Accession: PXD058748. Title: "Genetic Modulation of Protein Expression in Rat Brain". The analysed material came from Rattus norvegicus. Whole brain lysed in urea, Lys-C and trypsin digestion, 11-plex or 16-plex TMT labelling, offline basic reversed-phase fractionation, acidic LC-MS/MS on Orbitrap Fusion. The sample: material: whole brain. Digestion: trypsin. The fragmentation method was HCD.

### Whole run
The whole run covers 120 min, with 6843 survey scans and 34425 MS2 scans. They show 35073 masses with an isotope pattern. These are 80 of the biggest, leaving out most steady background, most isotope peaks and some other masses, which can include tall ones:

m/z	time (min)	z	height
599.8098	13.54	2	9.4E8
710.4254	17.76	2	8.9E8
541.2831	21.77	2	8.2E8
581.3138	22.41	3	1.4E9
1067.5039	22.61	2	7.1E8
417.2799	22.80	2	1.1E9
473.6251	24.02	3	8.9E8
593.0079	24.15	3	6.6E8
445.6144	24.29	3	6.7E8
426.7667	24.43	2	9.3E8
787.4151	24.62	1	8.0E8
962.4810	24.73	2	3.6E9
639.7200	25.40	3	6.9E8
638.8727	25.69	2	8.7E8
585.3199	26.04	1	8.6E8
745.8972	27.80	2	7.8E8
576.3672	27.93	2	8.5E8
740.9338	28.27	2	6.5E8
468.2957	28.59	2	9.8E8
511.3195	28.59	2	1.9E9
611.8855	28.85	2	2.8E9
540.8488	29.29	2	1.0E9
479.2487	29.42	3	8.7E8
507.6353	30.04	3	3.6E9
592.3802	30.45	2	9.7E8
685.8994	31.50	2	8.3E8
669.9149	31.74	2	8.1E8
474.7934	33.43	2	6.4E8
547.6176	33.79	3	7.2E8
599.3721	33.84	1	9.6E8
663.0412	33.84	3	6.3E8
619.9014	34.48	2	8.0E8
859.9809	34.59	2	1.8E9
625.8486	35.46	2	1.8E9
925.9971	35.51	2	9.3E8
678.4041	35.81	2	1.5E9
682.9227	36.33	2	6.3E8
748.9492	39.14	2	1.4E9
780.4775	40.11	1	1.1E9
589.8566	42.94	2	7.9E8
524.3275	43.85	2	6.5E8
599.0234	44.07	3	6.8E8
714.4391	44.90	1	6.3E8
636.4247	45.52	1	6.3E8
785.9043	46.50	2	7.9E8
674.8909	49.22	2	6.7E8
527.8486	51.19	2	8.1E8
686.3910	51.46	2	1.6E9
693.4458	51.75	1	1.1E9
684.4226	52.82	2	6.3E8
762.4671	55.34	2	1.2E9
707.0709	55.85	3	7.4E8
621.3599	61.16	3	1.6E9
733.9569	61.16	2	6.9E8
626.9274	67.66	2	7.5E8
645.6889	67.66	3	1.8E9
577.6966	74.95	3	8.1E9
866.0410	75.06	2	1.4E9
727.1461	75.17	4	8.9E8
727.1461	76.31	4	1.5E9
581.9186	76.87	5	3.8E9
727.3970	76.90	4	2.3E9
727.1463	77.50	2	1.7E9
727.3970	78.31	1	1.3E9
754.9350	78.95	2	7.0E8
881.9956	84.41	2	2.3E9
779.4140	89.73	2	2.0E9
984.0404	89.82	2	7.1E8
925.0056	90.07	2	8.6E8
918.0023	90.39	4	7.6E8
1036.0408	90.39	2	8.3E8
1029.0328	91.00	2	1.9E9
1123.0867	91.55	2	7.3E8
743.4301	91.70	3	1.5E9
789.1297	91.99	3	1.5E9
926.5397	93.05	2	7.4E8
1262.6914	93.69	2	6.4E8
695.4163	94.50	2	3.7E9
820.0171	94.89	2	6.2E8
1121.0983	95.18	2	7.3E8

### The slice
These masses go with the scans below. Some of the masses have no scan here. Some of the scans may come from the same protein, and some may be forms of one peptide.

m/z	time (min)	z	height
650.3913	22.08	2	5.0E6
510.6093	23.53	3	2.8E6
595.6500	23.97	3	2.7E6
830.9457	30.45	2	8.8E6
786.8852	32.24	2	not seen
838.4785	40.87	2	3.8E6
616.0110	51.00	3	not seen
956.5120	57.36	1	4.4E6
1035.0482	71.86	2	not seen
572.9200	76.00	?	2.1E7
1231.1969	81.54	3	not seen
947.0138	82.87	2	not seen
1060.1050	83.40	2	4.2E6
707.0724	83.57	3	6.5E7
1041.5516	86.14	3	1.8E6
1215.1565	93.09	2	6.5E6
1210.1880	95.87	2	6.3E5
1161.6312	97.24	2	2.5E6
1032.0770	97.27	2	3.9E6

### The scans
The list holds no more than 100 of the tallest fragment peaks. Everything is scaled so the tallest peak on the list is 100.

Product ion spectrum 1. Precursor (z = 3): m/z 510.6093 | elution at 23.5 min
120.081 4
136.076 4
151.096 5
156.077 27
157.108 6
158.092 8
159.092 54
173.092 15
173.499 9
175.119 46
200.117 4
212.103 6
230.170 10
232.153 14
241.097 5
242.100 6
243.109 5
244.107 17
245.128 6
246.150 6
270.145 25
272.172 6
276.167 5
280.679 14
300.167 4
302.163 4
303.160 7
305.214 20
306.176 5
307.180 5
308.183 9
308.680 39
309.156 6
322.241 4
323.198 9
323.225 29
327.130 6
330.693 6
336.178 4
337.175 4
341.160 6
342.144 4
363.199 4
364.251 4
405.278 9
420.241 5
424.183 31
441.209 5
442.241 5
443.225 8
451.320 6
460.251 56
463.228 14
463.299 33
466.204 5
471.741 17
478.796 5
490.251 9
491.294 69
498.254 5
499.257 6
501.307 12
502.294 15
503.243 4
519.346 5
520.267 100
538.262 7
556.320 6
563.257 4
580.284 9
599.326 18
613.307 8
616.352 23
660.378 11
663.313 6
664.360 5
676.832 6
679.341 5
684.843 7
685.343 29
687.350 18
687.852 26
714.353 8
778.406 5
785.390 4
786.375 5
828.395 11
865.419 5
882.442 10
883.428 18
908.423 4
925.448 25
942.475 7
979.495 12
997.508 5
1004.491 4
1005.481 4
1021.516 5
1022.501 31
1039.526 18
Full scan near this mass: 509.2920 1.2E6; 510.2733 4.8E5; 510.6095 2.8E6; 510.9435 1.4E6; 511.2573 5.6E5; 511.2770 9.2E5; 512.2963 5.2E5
Leading candidate: (tmtpro)-WPPNDRPSTR - near certain, 99%
Source protein: Neurexin-1 (Nrxn1, Q63372) (or a close relative)
Labelled peaks: [(157.108, "y1-18"), (158.092, "y1-17"), (159.092, "imm. W"), (175.119, "y1"), (212.103, "int. PN"), (276.167, "y2"), (300.167, "y5-17^2"), (305.214, "whole tag"), (308.680, "y5^2"), (309.156, "int. PPN"), (327.130, "int. PND"), (363.199, "y3"), (424.183, "int. PPND"), (442.241, "y4-18"), (443.225, "y4-17"), (460.251, "y4"), (463.228, "y8-17^2"), (463.299, "a1"), (471.741, "y8^2"), (491.294, "b1"), (520.267, "y9^2"), (580.284, "int. PPNDR"), (599.326, "y5-17"), (616.352, "y5"), (714.353, "y6-17"), (828.395, "y7-17"), (925.448, "y8-17"), (942.475, "y8"), (1021.516, "y9-18"), (1022.501, "y9-17"), (1039.526, "y9")]

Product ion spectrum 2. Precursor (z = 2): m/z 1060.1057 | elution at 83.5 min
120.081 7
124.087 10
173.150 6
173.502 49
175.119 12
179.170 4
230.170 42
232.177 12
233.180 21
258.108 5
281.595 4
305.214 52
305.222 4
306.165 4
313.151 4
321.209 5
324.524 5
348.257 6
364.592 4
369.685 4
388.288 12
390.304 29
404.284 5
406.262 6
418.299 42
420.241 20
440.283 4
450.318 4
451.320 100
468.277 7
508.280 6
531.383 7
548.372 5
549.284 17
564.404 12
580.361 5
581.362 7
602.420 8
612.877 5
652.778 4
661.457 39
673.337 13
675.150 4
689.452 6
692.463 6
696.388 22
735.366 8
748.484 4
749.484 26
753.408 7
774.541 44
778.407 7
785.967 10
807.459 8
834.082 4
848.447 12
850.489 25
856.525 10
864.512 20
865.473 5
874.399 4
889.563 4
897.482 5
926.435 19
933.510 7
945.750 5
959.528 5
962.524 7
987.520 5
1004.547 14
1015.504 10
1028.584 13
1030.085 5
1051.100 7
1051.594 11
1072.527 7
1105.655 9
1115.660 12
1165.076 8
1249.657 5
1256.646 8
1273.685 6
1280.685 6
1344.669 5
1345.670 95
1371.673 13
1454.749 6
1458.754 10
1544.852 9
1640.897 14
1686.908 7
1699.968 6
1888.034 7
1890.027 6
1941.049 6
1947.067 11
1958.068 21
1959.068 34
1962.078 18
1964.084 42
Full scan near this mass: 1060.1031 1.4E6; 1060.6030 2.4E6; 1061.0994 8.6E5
Leading candidate: (tmtpro)-DEWLRPEDLPIK(tmtpro) - near certain, 99%
Source protein: Serine--tRNA ligase, cytoplasmic (Sars1, Q6P799)
Labelled peaks: [(305.214, "whole tag"), (420.241, "b1"), (451.320, "y1"), (549.284, "b2"), (564.404, "y2"), (661.457, "y3"), (673.337, "b8^2"), (735.366, "b3"), (774.541, "y4"), (778.407, "b10^2"), (785.967, "y10^2"), (848.447, "b4"), (850.489, "y11^2"), (889.563, "y5"), (987.520, "b5-17"), (1004.547, "b5"), (1051.100, "prec-18^2"), (1051.594, "prec-17^2"), (1115.660, "y7"), (1345.670, "b8"), (1458.754, "b9"), (1699.968, "y11")]

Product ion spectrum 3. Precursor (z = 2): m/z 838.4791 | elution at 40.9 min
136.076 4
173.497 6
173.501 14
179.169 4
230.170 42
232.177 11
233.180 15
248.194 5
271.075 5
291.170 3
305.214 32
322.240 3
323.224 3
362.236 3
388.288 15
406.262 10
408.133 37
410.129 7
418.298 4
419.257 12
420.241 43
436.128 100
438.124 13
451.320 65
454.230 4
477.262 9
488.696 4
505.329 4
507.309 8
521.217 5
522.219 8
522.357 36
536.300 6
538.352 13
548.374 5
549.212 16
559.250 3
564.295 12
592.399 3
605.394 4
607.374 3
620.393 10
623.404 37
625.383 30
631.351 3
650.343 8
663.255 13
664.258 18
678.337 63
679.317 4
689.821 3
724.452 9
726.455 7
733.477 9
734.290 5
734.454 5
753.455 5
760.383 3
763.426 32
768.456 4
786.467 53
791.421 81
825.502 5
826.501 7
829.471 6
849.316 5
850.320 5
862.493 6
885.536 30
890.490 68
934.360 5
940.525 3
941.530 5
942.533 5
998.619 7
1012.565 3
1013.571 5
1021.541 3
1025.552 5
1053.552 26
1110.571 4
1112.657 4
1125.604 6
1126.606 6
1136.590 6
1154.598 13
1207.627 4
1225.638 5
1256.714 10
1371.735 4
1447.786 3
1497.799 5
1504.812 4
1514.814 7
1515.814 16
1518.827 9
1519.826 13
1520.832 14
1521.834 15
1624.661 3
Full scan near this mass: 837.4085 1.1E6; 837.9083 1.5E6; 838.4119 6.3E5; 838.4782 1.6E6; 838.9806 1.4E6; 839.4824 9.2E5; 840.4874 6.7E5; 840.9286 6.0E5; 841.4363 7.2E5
Leading candidate: (tmtpro)-DGSNIVYTAK(tmtpro) - near certain, 99%
Source protein: DnaJ (Hsp40) homolog, subfamily B, member 4 (Dnajb4, A0A9K3Y755)
Labelled peaks: [(136.076, "imm. Y"), (305.214, "whole tag"), (420.241, "b1"), (451.320, "y1"), (477.262, "b2"), (505.329, "y2-17"), (522.357, "y2"), (536.300, "a3"), (564.295, "b3"), (605.394, "y3-18"), (623.404, "y3"), (650.343, "a4"), (678.337, "b4"), (763.426, "a5"), (768.456, "y4-18"), (786.467, "y4"), (791.421, "b5"), (829.471, "prec-18^2"), (862.493, "a6"), (885.536, "y5"), (890.490, "b6"), (998.619, "y6"), (1025.552, "a7"), (1053.552, "b7"), (1112.657, "y7"), (1126.606, "a8"), (1136.590, "b8-18"), (1154.598, "b8"), (1207.627, "b9-18"), (1225.638, "b9"), (1256.714, "y9")]

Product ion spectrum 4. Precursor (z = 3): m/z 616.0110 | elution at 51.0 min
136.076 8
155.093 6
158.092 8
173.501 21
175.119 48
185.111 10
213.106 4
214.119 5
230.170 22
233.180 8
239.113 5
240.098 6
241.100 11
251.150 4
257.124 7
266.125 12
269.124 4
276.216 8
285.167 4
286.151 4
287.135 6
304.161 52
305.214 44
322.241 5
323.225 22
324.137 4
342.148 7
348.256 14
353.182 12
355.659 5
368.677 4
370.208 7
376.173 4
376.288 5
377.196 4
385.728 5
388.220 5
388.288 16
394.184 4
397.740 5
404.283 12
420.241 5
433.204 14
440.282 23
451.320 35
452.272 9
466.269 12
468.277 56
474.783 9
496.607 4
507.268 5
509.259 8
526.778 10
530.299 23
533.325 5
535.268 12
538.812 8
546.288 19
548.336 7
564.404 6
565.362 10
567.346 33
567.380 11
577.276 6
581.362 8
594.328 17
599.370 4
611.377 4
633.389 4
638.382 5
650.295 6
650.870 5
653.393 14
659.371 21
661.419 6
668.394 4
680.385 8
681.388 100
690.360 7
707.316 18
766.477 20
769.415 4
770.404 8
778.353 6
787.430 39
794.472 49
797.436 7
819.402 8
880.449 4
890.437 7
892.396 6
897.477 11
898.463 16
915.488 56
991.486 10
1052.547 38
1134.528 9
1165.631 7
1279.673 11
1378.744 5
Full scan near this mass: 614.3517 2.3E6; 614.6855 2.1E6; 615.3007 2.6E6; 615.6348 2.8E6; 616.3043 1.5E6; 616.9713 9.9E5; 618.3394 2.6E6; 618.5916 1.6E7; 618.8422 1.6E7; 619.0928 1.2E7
Leading candidate: (tmtpro)-YVNIHQQLLEER - near certain, 99%
Source protein: Tetratricopeptide repeat protein 27 (Ttc27, D3ZTG2)
Labelled peaks: [(136.076, "imm. Y"), (158.092, "y1-17"), (175.119, "y1"), (214.119, "int. VN"), (251.150, "int. IH"), (257.124, "int. QQ"), (266.125, "int. HQ"), (286.151, "y2-18"), (287.135, "y2-17"), (304.161, "y2"), (305.214, "whole tag"), (370.208, "int. QQL"), (394.184, "int. HQQ"), (433.204, "y3"), (440.282, "a1"), (466.269, "b5^2"), (468.277, "b1"), (507.268, "int. IHQQ"), (526.778, "y8^2"), (530.299, "b6^2"), (546.288, "y4"), (567.346, "b2"), (594.328, "b7^2"), (650.870, "b8^2"), (653.393, "a3"), (659.371, "y5"), (681.388, "b3"), (766.477, "a4"), (769.415, "y6-18"), (770.404, "y6-17"), (787.430, "y6"), (794.472, "b4"), (897.477, "y7-18"), (898.463, "y7-17"), (915.488, "y7"), (1052.547, "y8"), (1165.631, "y9"), (1279.673, "y10"), (1378.744, "y11")]

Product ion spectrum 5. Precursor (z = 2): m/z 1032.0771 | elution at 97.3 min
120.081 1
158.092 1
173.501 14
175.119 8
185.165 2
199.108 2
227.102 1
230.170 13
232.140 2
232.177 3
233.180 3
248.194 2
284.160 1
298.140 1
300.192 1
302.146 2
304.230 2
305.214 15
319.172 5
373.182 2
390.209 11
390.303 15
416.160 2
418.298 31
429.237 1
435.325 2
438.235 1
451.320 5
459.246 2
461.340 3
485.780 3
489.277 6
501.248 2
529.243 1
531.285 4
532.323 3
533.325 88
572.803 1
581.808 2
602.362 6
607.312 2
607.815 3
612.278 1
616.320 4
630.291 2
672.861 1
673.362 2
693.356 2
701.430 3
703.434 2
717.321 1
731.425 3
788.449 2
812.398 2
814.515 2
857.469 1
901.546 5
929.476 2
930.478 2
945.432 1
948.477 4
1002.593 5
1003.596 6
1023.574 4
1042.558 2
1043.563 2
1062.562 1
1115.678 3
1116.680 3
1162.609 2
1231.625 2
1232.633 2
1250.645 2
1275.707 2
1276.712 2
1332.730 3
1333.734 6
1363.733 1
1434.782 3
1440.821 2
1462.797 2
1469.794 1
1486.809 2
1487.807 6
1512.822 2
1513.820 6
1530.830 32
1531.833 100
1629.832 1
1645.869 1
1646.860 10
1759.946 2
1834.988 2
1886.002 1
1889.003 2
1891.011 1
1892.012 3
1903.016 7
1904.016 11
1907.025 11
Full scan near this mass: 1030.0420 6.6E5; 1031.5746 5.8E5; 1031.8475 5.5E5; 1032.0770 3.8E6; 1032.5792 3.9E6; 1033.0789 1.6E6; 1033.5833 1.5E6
Leading candidate: (tmtpro)-LDPTGC(cam)LTSLVLVASGR - near certain, 99%
Source protein: Alpha-mannosidase 2C1 (Man2c1, P21139)
Labelled peaks: [(158.092, "y1-17"), (175.119, "y1"), (199.108, "int. PT"), (232.140, "y2"), (300.192, "int. SLV"), (302.146, "y3-17"), (305.214, "whole tag"), (319.172, "y3"), (373.182, "y4-17"), (390.209, "y4"), (390.303, "a1"), (416.160, "int. PTGC(cam)"), (418.298, "b1"), (489.277, "y5"), (529.243, "int. PTGC(cam)L"), (533.325, "b2"), (602.362, "y6"), (630.291, "int. PTGC(cam)LT"), (701.430, "y7"), (703.434, "a4"), (731.425, "b4"), (788.449, "b5"), (814.515, "y8"), (901.546, "y9"), (948.477, "b6"), (1002.593, "y10"), (1003.596, "y10 isotope"), (1115.678, "y11"), (1116.680, "y11 isotope"), (1162.609, "b8"), (1231.625, "b9-18"), (1232.633, "b9-18 isotope"), (1275.707, "y12"), (1276.712, "y12 isotope"), (1332.730, "y13"), (1512.822, "y15-18"), (1530.830, "y15"), (1645.869, "y16")]

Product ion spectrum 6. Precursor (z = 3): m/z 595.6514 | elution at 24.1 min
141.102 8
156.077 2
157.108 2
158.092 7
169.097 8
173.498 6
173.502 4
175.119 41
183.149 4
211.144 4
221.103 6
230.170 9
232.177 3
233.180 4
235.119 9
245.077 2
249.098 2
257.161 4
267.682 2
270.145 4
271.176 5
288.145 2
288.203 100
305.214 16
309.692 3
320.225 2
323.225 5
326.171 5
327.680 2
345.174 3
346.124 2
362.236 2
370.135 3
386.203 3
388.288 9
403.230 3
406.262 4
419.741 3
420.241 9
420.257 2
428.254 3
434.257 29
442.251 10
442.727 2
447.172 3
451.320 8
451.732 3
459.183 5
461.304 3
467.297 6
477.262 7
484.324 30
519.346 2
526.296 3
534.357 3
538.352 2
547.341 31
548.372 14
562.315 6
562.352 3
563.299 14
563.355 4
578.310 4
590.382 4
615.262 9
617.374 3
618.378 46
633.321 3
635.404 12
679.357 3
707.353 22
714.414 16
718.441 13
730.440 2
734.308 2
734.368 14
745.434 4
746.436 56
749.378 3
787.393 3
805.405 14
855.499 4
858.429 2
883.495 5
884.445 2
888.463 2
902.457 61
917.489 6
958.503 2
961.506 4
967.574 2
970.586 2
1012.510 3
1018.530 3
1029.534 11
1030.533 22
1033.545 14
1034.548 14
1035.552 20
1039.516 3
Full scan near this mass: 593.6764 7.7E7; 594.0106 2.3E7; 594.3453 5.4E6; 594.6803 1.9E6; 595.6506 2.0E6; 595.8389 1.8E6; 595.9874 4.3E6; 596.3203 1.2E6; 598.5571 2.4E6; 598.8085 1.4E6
Leading candidate: (tmtpro)-ELAQHPATTEDIR - near certain, 99%
Source protein: pre-rRNA 2'-O-ribose RNA methyltransferase FTSJ3 (Ftsj3, Q5RJT2)
Labelled peaks: [(141.102, "int. PA-28"), (157.108, "y1-18"), (158.092, "y1-17"), (169.097, "int. PA"), (175.119, "y1"), (235.119, "int. HP"), (245.077, "int. ED"), (270.145, "int. PAT"), (271.176, "y2-17"), (288.203, "y2"), (305.214, "whole tag"), (346.124, "int. TED"), (386.203, "y3-17"), (403.230, "y3"), (406.262, "a1"), (434.257, "b1"), (442.251, "b5^2"), (442.727, "y8-18^2"), (447.172, "int. TTED"), (451.732, "y8^2"), (519.346, "a2"), (526.296, "b7^2"), (547.341, "b2"), (590.382, "a3"), (615.262, "int. PATTED"), (618.378, "b3"), (633.321, "y5"), (718.441, "a4"), (734.368, "y6"), (746.436, "b4"), (749.378, "b11^2"), (787.393, "y7-18"), (805.405, "y7"), (855.499, "a5"), (883.495, "b5"), (884.445, "y8-18"), (902.457, "y8"), (1039.516, "y9")]

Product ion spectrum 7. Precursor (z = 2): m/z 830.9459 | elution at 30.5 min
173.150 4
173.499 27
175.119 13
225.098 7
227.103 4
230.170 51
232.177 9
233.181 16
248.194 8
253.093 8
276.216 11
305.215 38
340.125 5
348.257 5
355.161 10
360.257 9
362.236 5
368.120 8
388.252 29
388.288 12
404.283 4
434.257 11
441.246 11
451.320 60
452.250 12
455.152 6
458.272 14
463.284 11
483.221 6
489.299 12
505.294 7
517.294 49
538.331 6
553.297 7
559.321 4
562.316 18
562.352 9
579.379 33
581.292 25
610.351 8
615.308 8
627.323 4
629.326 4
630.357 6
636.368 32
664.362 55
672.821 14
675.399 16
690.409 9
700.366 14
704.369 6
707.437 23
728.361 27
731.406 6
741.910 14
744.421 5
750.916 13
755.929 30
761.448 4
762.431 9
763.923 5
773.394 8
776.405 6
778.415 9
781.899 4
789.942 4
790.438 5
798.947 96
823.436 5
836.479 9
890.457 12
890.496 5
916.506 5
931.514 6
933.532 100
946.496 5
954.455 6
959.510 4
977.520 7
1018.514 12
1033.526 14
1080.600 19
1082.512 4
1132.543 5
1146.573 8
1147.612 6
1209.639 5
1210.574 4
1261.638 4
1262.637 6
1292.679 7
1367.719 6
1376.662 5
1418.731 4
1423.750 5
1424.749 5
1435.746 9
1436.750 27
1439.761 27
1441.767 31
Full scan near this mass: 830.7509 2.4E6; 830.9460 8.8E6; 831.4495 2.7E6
Leading candidate: (tmtpro)-M(ox)EFPEQQK(tmtpro) - near certain, 99%
Source protein: Microtubule-associated protein 2 (Map2, P15146)
Labelled peaks: [(305.215, "whole tag"), (355.161, "int. PEQ"), (451.320, "y1"), (452.250, "b1"), (483.221, "int. PEQQ"), (517.294, "b2-64"), (553.297, "a2"), (562.352, "y2-17"), (579.379, "y2"), (581.292, "b2"), (664.362, "b3-64"), (690.409, "y3-17"), (700.366, "a3"), (707.437, "y3"), (728.361, "b3"), (798.947, "prec-64^2"), (836.479, "y4"), (890.457, "b5-64"), (916.506, "y5-17"), (933.532, "y5"), (954.455, "b5"), (1018.514, "b6-64"), (1080.600, "y6"), (1082.512, "b6"), (1146.573, "b7-64"), (1209.639, "y7"), (1210.574, "b7")]

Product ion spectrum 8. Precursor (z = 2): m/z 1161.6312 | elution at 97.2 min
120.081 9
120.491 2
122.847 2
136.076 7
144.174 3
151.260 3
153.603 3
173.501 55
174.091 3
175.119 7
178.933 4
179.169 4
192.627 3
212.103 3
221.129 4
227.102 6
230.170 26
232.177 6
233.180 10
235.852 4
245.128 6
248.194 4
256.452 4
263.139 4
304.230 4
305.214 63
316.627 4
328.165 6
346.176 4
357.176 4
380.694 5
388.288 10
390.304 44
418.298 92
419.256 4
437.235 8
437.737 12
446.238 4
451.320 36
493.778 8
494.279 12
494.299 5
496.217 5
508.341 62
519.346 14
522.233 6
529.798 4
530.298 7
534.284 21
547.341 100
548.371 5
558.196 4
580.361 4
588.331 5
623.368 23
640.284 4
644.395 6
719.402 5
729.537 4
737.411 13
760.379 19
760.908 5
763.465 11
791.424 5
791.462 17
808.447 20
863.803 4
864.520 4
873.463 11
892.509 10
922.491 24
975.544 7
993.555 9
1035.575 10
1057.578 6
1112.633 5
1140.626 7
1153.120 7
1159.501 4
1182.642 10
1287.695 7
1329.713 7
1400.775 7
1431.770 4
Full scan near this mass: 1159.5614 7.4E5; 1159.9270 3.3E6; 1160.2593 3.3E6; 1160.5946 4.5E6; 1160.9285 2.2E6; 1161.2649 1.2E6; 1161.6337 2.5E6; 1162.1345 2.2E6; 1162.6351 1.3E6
Leading candidate: (tmtpro)-IEPFTTFFLNANDGK(tmtpro) - near certain, 99%
Source protein: Neurobeachin (Nbea, A0A8I6AB61)
Labelled peaks: [(120.081, "imm. F"), (227.102, "int. EP"), (245.128, "int. PF"), (305.214, "whole tag"), (328.165, "int. PFT-18"), (346.176, "int. PFT"), (390.304, "a1"), (418.298, "b1"), (446.238, "int. FLNA"), (451.320, "y1"), (508.341, "y2"), (519.346, "a2"), (547.341, "b2"), (623.368, "y3"), (644.395, "b3"), (719.402, "y4-18"), (737.411, "y4"), (763.465, "a4"), (791.424, "y5-17"), (791.462, "b4"), (808.447, "y5"), (864.520, "a5"), (892.509, "b5"), (922.491, "y6"), (975.544, "b6-18"), (993.555, "b6"), (1035.575, "y7"), (1112.633, "a7"), (1140.626, "b7"), (1153.120, "prec-17^2"), (1182.642, "y8"), (1287.695, "b8"), (1329.713, "y9"), (1400.775, "b9")]

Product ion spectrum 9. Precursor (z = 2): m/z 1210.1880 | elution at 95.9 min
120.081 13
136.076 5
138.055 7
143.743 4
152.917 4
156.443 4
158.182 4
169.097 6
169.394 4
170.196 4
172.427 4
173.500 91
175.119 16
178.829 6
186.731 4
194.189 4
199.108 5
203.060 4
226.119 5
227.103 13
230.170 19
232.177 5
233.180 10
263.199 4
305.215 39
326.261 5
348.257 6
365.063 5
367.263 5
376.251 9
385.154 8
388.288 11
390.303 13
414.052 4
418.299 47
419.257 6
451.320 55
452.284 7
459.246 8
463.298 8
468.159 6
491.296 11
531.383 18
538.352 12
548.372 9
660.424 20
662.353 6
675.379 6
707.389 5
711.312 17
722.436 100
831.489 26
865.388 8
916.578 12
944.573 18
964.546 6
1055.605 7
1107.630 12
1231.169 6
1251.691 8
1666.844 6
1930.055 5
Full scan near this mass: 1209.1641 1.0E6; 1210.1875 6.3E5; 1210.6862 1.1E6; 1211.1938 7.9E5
Leading candidate: (tmtpro)-LLEGNLYGSLFSVPSSK(tmtpro) - near certain, 99%
Source protein: Glutamate receptor ionotropic, NMDA 2A (Grin2a, Q00959)
Labelled peaks: [(120.081, "imm. F"), (136.076, "imm. Y"), (305.215, "whole tag"), (390.303, "a1"), (418.299, "b1"), (451.320, "y1"), (531.383, "b2"), (538.352, "y2"), (660.424, "b3"), (722.436, "y4"), (831.489, "b5"), (916.578, "a6"), (944.573, "b6"), (1055.605, "y7"), (1107.630, "b7"), (1251.691, "b9")]

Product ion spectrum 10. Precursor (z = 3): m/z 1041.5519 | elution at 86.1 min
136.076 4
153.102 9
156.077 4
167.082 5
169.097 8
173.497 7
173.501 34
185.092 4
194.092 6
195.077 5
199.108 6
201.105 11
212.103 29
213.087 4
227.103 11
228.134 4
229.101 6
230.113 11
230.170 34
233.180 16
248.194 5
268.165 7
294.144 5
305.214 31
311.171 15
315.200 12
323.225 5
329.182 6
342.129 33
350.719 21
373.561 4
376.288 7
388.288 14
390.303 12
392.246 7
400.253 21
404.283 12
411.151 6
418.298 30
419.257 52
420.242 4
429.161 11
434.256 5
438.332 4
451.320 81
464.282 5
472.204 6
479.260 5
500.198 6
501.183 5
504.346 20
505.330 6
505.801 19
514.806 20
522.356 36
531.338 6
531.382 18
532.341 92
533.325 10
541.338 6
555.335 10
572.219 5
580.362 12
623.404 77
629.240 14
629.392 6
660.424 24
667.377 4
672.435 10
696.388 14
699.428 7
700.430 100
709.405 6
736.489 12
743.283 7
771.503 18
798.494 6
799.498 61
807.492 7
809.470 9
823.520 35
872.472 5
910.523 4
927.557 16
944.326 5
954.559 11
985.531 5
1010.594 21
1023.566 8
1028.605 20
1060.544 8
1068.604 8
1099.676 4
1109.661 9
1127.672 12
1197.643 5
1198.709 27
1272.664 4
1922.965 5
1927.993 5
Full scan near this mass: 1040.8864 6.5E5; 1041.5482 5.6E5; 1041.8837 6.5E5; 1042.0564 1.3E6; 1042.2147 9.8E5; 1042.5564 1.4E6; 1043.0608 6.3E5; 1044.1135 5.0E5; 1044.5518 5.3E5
Leading candidate: (tmtpro)-NLPAVQTVAPMPEDSAENMSITAK(tmtpro) - near certain, 99%
Source protein: Neurobeachin (Nbea, A0A8I6AB61)
Labelled peaks: [(169.097, "int. PA"), (199.108, "int. PE-28"), (201.105, "int. PM-28"), (212.103, "int. QT-18"), (227.103, "int. PE"), (228.134, "int. VQ"), (229.101, "int. PM"), (230.113, "int. QT"), (268.165, "int. PAV"), (305.214, "whole tag"), (311.171, "int. VQT-18"), (329.182, "int. VQT"), (342.129, "int. PED"), (419.257, "b1"), (429.161, "int. PEDS"), (451.320, "y1"), (500.198, "int. PEDSA"), (504.346, "a2"), (505.330, "y2-17"), (522.356, "y2"), (532.341, "b2"), (623.404, "y3"), (629.240, "int. PEDSAE"), (629.392, "b3"), (672.435, "a4"), (700.430, "b4"), (736.489, "y4"), (771.503, "a5"), (799.498, "b5"), (823.520, "y5"), (910.523, "b6-17"), (927.557, "b6"), (954.559, "y6"), (1010.594, "b7-18"), (1028.605, "b7"), (1068.604, "y7"), (1099.676, "a8"), (1109.661, "b8-18"), (1127.672, "b8"), (1197.643, "y8"), (1198.709, "b9")]

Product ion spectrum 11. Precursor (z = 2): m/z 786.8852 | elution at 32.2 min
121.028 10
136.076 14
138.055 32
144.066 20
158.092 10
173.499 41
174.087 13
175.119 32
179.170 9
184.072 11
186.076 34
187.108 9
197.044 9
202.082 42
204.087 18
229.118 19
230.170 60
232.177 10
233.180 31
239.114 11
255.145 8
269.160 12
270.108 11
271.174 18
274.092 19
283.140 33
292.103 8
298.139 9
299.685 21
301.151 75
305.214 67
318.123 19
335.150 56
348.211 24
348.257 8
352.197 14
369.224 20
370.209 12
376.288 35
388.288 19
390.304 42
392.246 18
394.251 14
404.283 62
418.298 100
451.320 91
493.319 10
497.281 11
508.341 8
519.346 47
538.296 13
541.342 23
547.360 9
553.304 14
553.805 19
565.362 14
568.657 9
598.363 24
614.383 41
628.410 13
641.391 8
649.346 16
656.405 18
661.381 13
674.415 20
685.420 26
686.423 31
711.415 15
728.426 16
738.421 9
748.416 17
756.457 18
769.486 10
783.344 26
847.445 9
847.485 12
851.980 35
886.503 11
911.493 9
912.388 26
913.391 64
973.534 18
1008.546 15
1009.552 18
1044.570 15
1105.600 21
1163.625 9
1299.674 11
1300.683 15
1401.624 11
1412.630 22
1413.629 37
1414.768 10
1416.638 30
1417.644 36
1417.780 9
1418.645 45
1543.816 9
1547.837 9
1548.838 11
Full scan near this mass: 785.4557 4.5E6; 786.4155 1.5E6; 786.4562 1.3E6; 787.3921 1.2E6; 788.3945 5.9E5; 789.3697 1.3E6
Leading candidate: (tmtpro)-LQDEGVYEC(cam)R - near certain, 99%
Source protein: V-set and transmembrane domain-containing protein 2B (Vstm2b, D4A3Q0)
Labelled peaks: [(136.076, "imm. Y"), (158.092, "y1-17"), (175.119, "y1"), (305.214, "whole tag"), (318.123, "y2-17"), (335.150, "y2"), (390.304, "a1"), (418.298, "b1"), (661.381, "b3"), (783.344, "y6"), (847.445, "b5"), (912.388, "y7")]

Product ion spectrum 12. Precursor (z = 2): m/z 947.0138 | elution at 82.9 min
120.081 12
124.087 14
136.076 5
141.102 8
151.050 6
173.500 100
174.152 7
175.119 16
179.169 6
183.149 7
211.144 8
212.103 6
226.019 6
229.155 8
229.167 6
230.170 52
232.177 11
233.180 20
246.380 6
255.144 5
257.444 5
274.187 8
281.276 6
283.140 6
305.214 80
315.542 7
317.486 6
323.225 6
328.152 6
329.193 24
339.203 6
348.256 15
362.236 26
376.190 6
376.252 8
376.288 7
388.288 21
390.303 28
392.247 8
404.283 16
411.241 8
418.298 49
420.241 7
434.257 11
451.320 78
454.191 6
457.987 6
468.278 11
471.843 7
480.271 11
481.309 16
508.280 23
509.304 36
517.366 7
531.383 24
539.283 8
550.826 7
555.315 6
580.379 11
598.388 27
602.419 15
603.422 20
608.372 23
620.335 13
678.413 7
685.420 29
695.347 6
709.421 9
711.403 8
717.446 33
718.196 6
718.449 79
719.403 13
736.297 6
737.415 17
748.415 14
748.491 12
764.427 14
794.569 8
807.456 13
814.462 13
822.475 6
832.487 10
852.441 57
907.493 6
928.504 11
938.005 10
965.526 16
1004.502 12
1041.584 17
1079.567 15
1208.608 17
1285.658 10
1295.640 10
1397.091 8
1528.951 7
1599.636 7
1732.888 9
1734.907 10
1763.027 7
Leading candidate: (tmtpro)-GFVEDLNESFK(tmtpro) - near certain, 99%
Source protein: Protein disulfide-isomerase TMX3 (Tmx3, M0R402)
Labelled peaks: [(120.081, "imm. F"), (305.214, "whole tag"), (362.236, "b1"), (451.320, "y1"), (481.309, "a2"), (509.304, "b2"), (580.379, "a3"), (598.388, "y2"), (608.372, "b3"), (685.420, "y3"), (709.421, "a4"), (719.403, "b4-18"), (737.415, "b4"), (814.462, "y4"), (852.441, "b5"), (928.504, "y5"), (938.005, "prec-18^2"), (965.526, "b6"), (1041.584, "y6"), (1079.567, "b7"), (1208.608, "b8"), (1285.658, "y8"), (1295.640, "b9")]

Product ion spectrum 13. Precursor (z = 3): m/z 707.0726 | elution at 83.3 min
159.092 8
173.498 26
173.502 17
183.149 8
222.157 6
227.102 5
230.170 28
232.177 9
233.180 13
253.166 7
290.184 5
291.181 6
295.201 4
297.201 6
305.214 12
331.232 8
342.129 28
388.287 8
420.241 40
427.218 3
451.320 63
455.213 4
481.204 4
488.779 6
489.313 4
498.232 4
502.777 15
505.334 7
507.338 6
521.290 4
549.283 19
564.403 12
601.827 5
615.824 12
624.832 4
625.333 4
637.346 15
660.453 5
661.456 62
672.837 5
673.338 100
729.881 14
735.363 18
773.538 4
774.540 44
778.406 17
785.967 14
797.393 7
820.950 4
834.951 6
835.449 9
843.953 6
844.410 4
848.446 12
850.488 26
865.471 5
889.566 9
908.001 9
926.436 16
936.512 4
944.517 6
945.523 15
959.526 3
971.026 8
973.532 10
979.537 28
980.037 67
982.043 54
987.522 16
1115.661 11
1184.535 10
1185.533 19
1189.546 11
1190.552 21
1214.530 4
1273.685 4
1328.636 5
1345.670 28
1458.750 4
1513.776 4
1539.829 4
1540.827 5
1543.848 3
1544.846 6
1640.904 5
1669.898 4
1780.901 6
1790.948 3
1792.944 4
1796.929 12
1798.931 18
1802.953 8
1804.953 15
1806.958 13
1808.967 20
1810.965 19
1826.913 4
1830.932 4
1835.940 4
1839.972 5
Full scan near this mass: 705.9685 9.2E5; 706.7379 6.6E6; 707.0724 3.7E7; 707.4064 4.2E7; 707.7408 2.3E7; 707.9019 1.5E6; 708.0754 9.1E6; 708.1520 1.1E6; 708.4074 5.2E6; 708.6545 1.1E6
The same neutral mass as scan 2, at another charge and at about the same time. The peaks in common include scan 2's y1, y2, y3, y4, y5, y7, y10^2 and y11^2.
Leading candidate: (tmtpro)-DEWLRPEDLPIK(tmtpro) - near certain, 99%
Source protein: Serine--tRNA ligase, cytoplasmic (Sars1, Q6P799)
Labelled peaks: [(159.092, "imm. W"), (227.102, "int. PE"), (305.214, "whole tag"), (331.232, "y3^2"), (342.129, "int. PED"), (420.241, "b1"), (451.320, "y1"), (455.213, "int. PEDL"), (498.232, "int. RPED"), (502.777, "b5^2"), (521.290, "a2"), (549.283, "b2"), (564.403, "y2"), (615.824, "b7^2"), (661.456, "y3"), (673.338, "b8^2"), (729.881, "b9^2"), (735.363, "b3"), (774.540, "y4"), (778.406, "b10^2"), (785.967, "y10^2"), (834.951, "b11^2"), (835.449, "b11^2 isotope"), (848.446, "b4"), (850.488, "y11^2"), (889.566, "y5"), (987.522, "b5-17"), (1115.661, "y7"), (1328.636, "b8-17"), (1345.670, "b8"), (1458.750, "b9")]

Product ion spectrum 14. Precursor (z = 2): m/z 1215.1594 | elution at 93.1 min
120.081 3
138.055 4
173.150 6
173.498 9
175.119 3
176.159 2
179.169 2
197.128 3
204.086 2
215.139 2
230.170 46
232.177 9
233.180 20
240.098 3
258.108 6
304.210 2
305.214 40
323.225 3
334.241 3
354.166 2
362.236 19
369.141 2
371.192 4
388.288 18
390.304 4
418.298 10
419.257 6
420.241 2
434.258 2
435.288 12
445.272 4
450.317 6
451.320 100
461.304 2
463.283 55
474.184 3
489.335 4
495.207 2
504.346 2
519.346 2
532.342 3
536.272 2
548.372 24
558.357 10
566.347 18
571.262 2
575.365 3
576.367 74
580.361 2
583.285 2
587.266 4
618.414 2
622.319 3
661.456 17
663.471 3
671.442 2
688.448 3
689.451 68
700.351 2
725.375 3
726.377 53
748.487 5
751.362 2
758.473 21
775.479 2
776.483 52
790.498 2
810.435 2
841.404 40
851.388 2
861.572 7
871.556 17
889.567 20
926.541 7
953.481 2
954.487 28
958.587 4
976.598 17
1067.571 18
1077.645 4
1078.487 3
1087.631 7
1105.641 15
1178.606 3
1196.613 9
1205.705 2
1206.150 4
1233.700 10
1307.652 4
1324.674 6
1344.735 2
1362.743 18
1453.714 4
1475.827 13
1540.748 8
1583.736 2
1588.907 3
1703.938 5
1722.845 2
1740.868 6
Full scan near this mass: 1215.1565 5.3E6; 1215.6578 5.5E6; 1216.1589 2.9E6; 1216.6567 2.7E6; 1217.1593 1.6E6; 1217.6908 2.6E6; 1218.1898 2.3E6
Leading candidate: (tmtpro)-GTLLSLSEQELLDC(cam)DK(tmtpro) - near certain, 99%
Source protein: Cathepsin F (Ctsf, Q499S6)
Labelled peaks: [(197.128, "int. TL-18"), (215.139, "int. TL"), (240.098, "int. EQ-18"), (258.108, "int. EQ"), (305.214, "whole tag"), (334.241, "a1"), (362.236, "b1"), (371.192, "int. QEL"), (435.288, "a2"), (445.272, "b2-18"), (451.320, "y1"), (463.283, "b2"), (474.184, "int. SEQE"), (548.372, "a3"), (558.357, "b3-18"), (566.347, "y2"), (576.367, "b3"), (661.456, "a4"), (671.442, "b4-18"), (689.451, "b4"), (726.377, "y3"), (748.487, "a5"), (758.473, "b5-18"), (776.483, "b5"), (841.404, "y4"), (861.572, "a6"), (871.556, "b6-18"), (889.567, "b6"), (954.487, "y5"), (958.587, "b7-18"), (976.598, "b7"), (1067.571, "y6"), (1077.645, "a8"), (1087.631, "b8-18"), (1105.641, "b8"), (1178.606, "y7-18"), (1196.613, "y7"), (1205.705, "a9"), (1206.150, "prec-18^2"), (1233.700, "b9"), (1307.652, "y8-17"), (1324.674, "y8"), (1344.735, "b10-18"), (1362.743, "b10"), (1453.714, "y9"), (1475.827, "b11"), (1540.748, "y10"), (1588.907, "b12"), (1703.938, "b13"), (1722.845, "y12-18"), (1740.868, "y12")]

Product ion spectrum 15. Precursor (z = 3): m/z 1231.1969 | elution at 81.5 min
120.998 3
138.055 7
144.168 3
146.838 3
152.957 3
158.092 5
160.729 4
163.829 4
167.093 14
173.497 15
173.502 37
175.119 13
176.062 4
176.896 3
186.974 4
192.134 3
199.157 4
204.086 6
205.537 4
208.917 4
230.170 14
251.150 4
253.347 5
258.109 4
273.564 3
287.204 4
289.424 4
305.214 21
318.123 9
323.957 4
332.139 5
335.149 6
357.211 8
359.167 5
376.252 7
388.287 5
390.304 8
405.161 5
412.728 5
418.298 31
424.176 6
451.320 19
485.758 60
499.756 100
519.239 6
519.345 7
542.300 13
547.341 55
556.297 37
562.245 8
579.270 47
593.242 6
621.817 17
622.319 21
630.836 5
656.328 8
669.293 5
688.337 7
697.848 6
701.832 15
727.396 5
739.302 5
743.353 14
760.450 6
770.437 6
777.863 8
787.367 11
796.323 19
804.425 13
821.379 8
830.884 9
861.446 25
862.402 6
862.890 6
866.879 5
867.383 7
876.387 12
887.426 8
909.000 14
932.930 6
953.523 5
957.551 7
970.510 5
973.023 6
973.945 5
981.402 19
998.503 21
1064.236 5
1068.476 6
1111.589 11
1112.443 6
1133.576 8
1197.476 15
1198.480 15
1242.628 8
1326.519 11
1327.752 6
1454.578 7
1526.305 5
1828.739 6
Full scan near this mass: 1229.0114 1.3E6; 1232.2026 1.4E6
Leading candidate: (tmtpro)-IEPC(cam)GHLMC(cam)TSC(cam)LTSWQESEGQGC(cam)PFC(cam)R - near certain, 99%
Source protein: E3 ubiquitin-protein ligase CBL (Cbl, A0A8I6G3R2)
Labelled peaks: [(158.092, "y1-17"), (175.119, "y1"), (251.150, "int. HL"), (258.109, "int. QE"), (305.214, "whole tag"), (318.123, "y2-17"), (335.149, "y2"), (390.304, "a1"), (405.161, "int. LMC(cam)"), (418.298, "b1"), (499.756, "b6^2"), (519.345, "a2"), (547.341, "b2"), (556.297, "b7^2"), (562.245, "y4-17"), (579.270, "y4"), (621.817, "b8^2"), (622.319, "b8^2 isotope"), (701.832, "b9^2"), (739.302, "y5"), (743.353, "b10-18^2"), (796.323, "y6"), (804.425, "b4"), (861.446, "b5"), (866.879, "b12-18^2"), (867.383, "b12-18^2 isotope"), (970.510, "a6"), (973.945, "b14-18^2"), (981.402, "y8"), (998.503, "b6"), (1111.589, "b7"), (1197.476, "y10"), (1198.480, "y10 isotope"), (1242.628, "b8"), (1326.519, "y11"), (1454.578, "y12"), (1828.739, "y15")]

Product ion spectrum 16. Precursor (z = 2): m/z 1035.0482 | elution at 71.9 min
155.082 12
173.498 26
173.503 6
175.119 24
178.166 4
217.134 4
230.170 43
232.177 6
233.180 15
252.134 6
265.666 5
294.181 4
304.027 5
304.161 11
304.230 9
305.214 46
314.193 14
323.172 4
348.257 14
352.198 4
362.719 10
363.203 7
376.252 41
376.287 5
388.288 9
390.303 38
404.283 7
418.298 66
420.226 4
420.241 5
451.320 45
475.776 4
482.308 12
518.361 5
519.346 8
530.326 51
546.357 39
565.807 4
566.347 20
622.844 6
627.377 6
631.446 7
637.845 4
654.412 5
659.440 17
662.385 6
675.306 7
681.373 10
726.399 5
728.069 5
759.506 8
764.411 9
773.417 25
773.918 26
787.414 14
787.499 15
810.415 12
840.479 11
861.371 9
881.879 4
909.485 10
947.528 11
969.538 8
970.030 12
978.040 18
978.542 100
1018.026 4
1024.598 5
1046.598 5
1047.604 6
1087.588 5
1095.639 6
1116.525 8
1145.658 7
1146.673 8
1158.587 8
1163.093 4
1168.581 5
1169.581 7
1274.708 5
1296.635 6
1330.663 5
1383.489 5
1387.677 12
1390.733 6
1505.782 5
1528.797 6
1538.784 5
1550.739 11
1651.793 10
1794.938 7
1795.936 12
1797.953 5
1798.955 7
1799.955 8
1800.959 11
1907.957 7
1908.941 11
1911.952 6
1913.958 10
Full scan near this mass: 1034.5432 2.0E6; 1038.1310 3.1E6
Leading candidate: (tmtpro)-LTYGTIAAIGEQNEER - near certain, 99%
Source protein: Endothelin-converting enzyme-like 1 (Ecel1, Q9JHL3)
Labelled peaks: [(175.119, "y1"), (304.161, "y2"), (305.214, "whole tag"), (390.303, "a1"), (418.298, "b1"), (519.346, "b2"), (654.412, "a3"), (675.306, "y5"), (840.479, "b5"), (861.371, "y7"), (1024.598, "b7"), (1095.639, "b8"), (1116.525, "y10"), (1330.663, "y12"), (1387.677, "y13"), (1550.739, "y14"), (1651.793, "y15")]

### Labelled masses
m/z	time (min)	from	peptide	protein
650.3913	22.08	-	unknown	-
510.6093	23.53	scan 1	(tmtpro)-WPPNDRPSTR	Nrxn1 (or a close relative)
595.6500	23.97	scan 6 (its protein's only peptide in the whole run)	(tmtpro)-ELAQHPATTEDIR	Ftsj3 (rests on one peptide)
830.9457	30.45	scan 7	(tmtpro)-M(ox)EFPEQQK(tmtpro)	Map2
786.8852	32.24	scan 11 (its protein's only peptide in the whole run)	(tmtpro)-LQDEGVYEC(cam)R	Vstm2b (rests on one peptide)
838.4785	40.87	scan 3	(tmtpro)-DGSNIVYTAK(tmtpro)	Dnajb4
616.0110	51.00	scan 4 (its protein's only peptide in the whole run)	(tmtpro)-YVNIHQQLLEER	Ttc27 (rests on one peptide)
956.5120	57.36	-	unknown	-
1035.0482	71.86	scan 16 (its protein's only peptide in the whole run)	(tmtpro)-LTYGTIAAIGEQNEER	Ecel1 (rests on one peptide)
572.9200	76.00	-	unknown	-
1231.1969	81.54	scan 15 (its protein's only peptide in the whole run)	(tmtpro)-IEPC(cam)GHLMC(cam)TSC(cam)LTSWQESEGQGC(cam)PFC(cam)R	Cbl (rests on one peptide)
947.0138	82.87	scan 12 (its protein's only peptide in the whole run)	(tmtpro)-GFVEDLNESFK(tmtpro)	Tmx3 (rests on one peptide)
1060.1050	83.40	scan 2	(tmtpro)-DEWLRPEDLPIK(tmtpro)	Sars1
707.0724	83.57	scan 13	(tmtpro)-DEWLRPEDLPIK(tmtpro)	Sars1
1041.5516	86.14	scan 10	(tmtpro)-NLPAVQTVAPMPEDSAENMSITAK(tmtpro)	Nbea
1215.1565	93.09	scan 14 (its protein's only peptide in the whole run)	(tmtpro)-GTLLSLSEQELLDC(cam)DK(tmtpro)	Ctsf (rests on one peptide)
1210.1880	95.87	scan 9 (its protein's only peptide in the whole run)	(tmtpro)-LLEGNLYGSLFSVPSSK(tmtpro)	Grin2a (rests on one peptide)
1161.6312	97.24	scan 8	(tmtpro)-IEPFTTFFLNANDGK(tmtpro)	Nbea
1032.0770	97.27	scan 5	(tmtpro)-LDPTGC(cam)LTSLVLVASGR	Man2c1

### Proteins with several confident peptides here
- Scans 8 and 10: 2 peptides of Neurobeachin (Nbea, A0A8I6AB61). These scans cover residues 1856-1879 and 2384-2398 of its 2938 residues.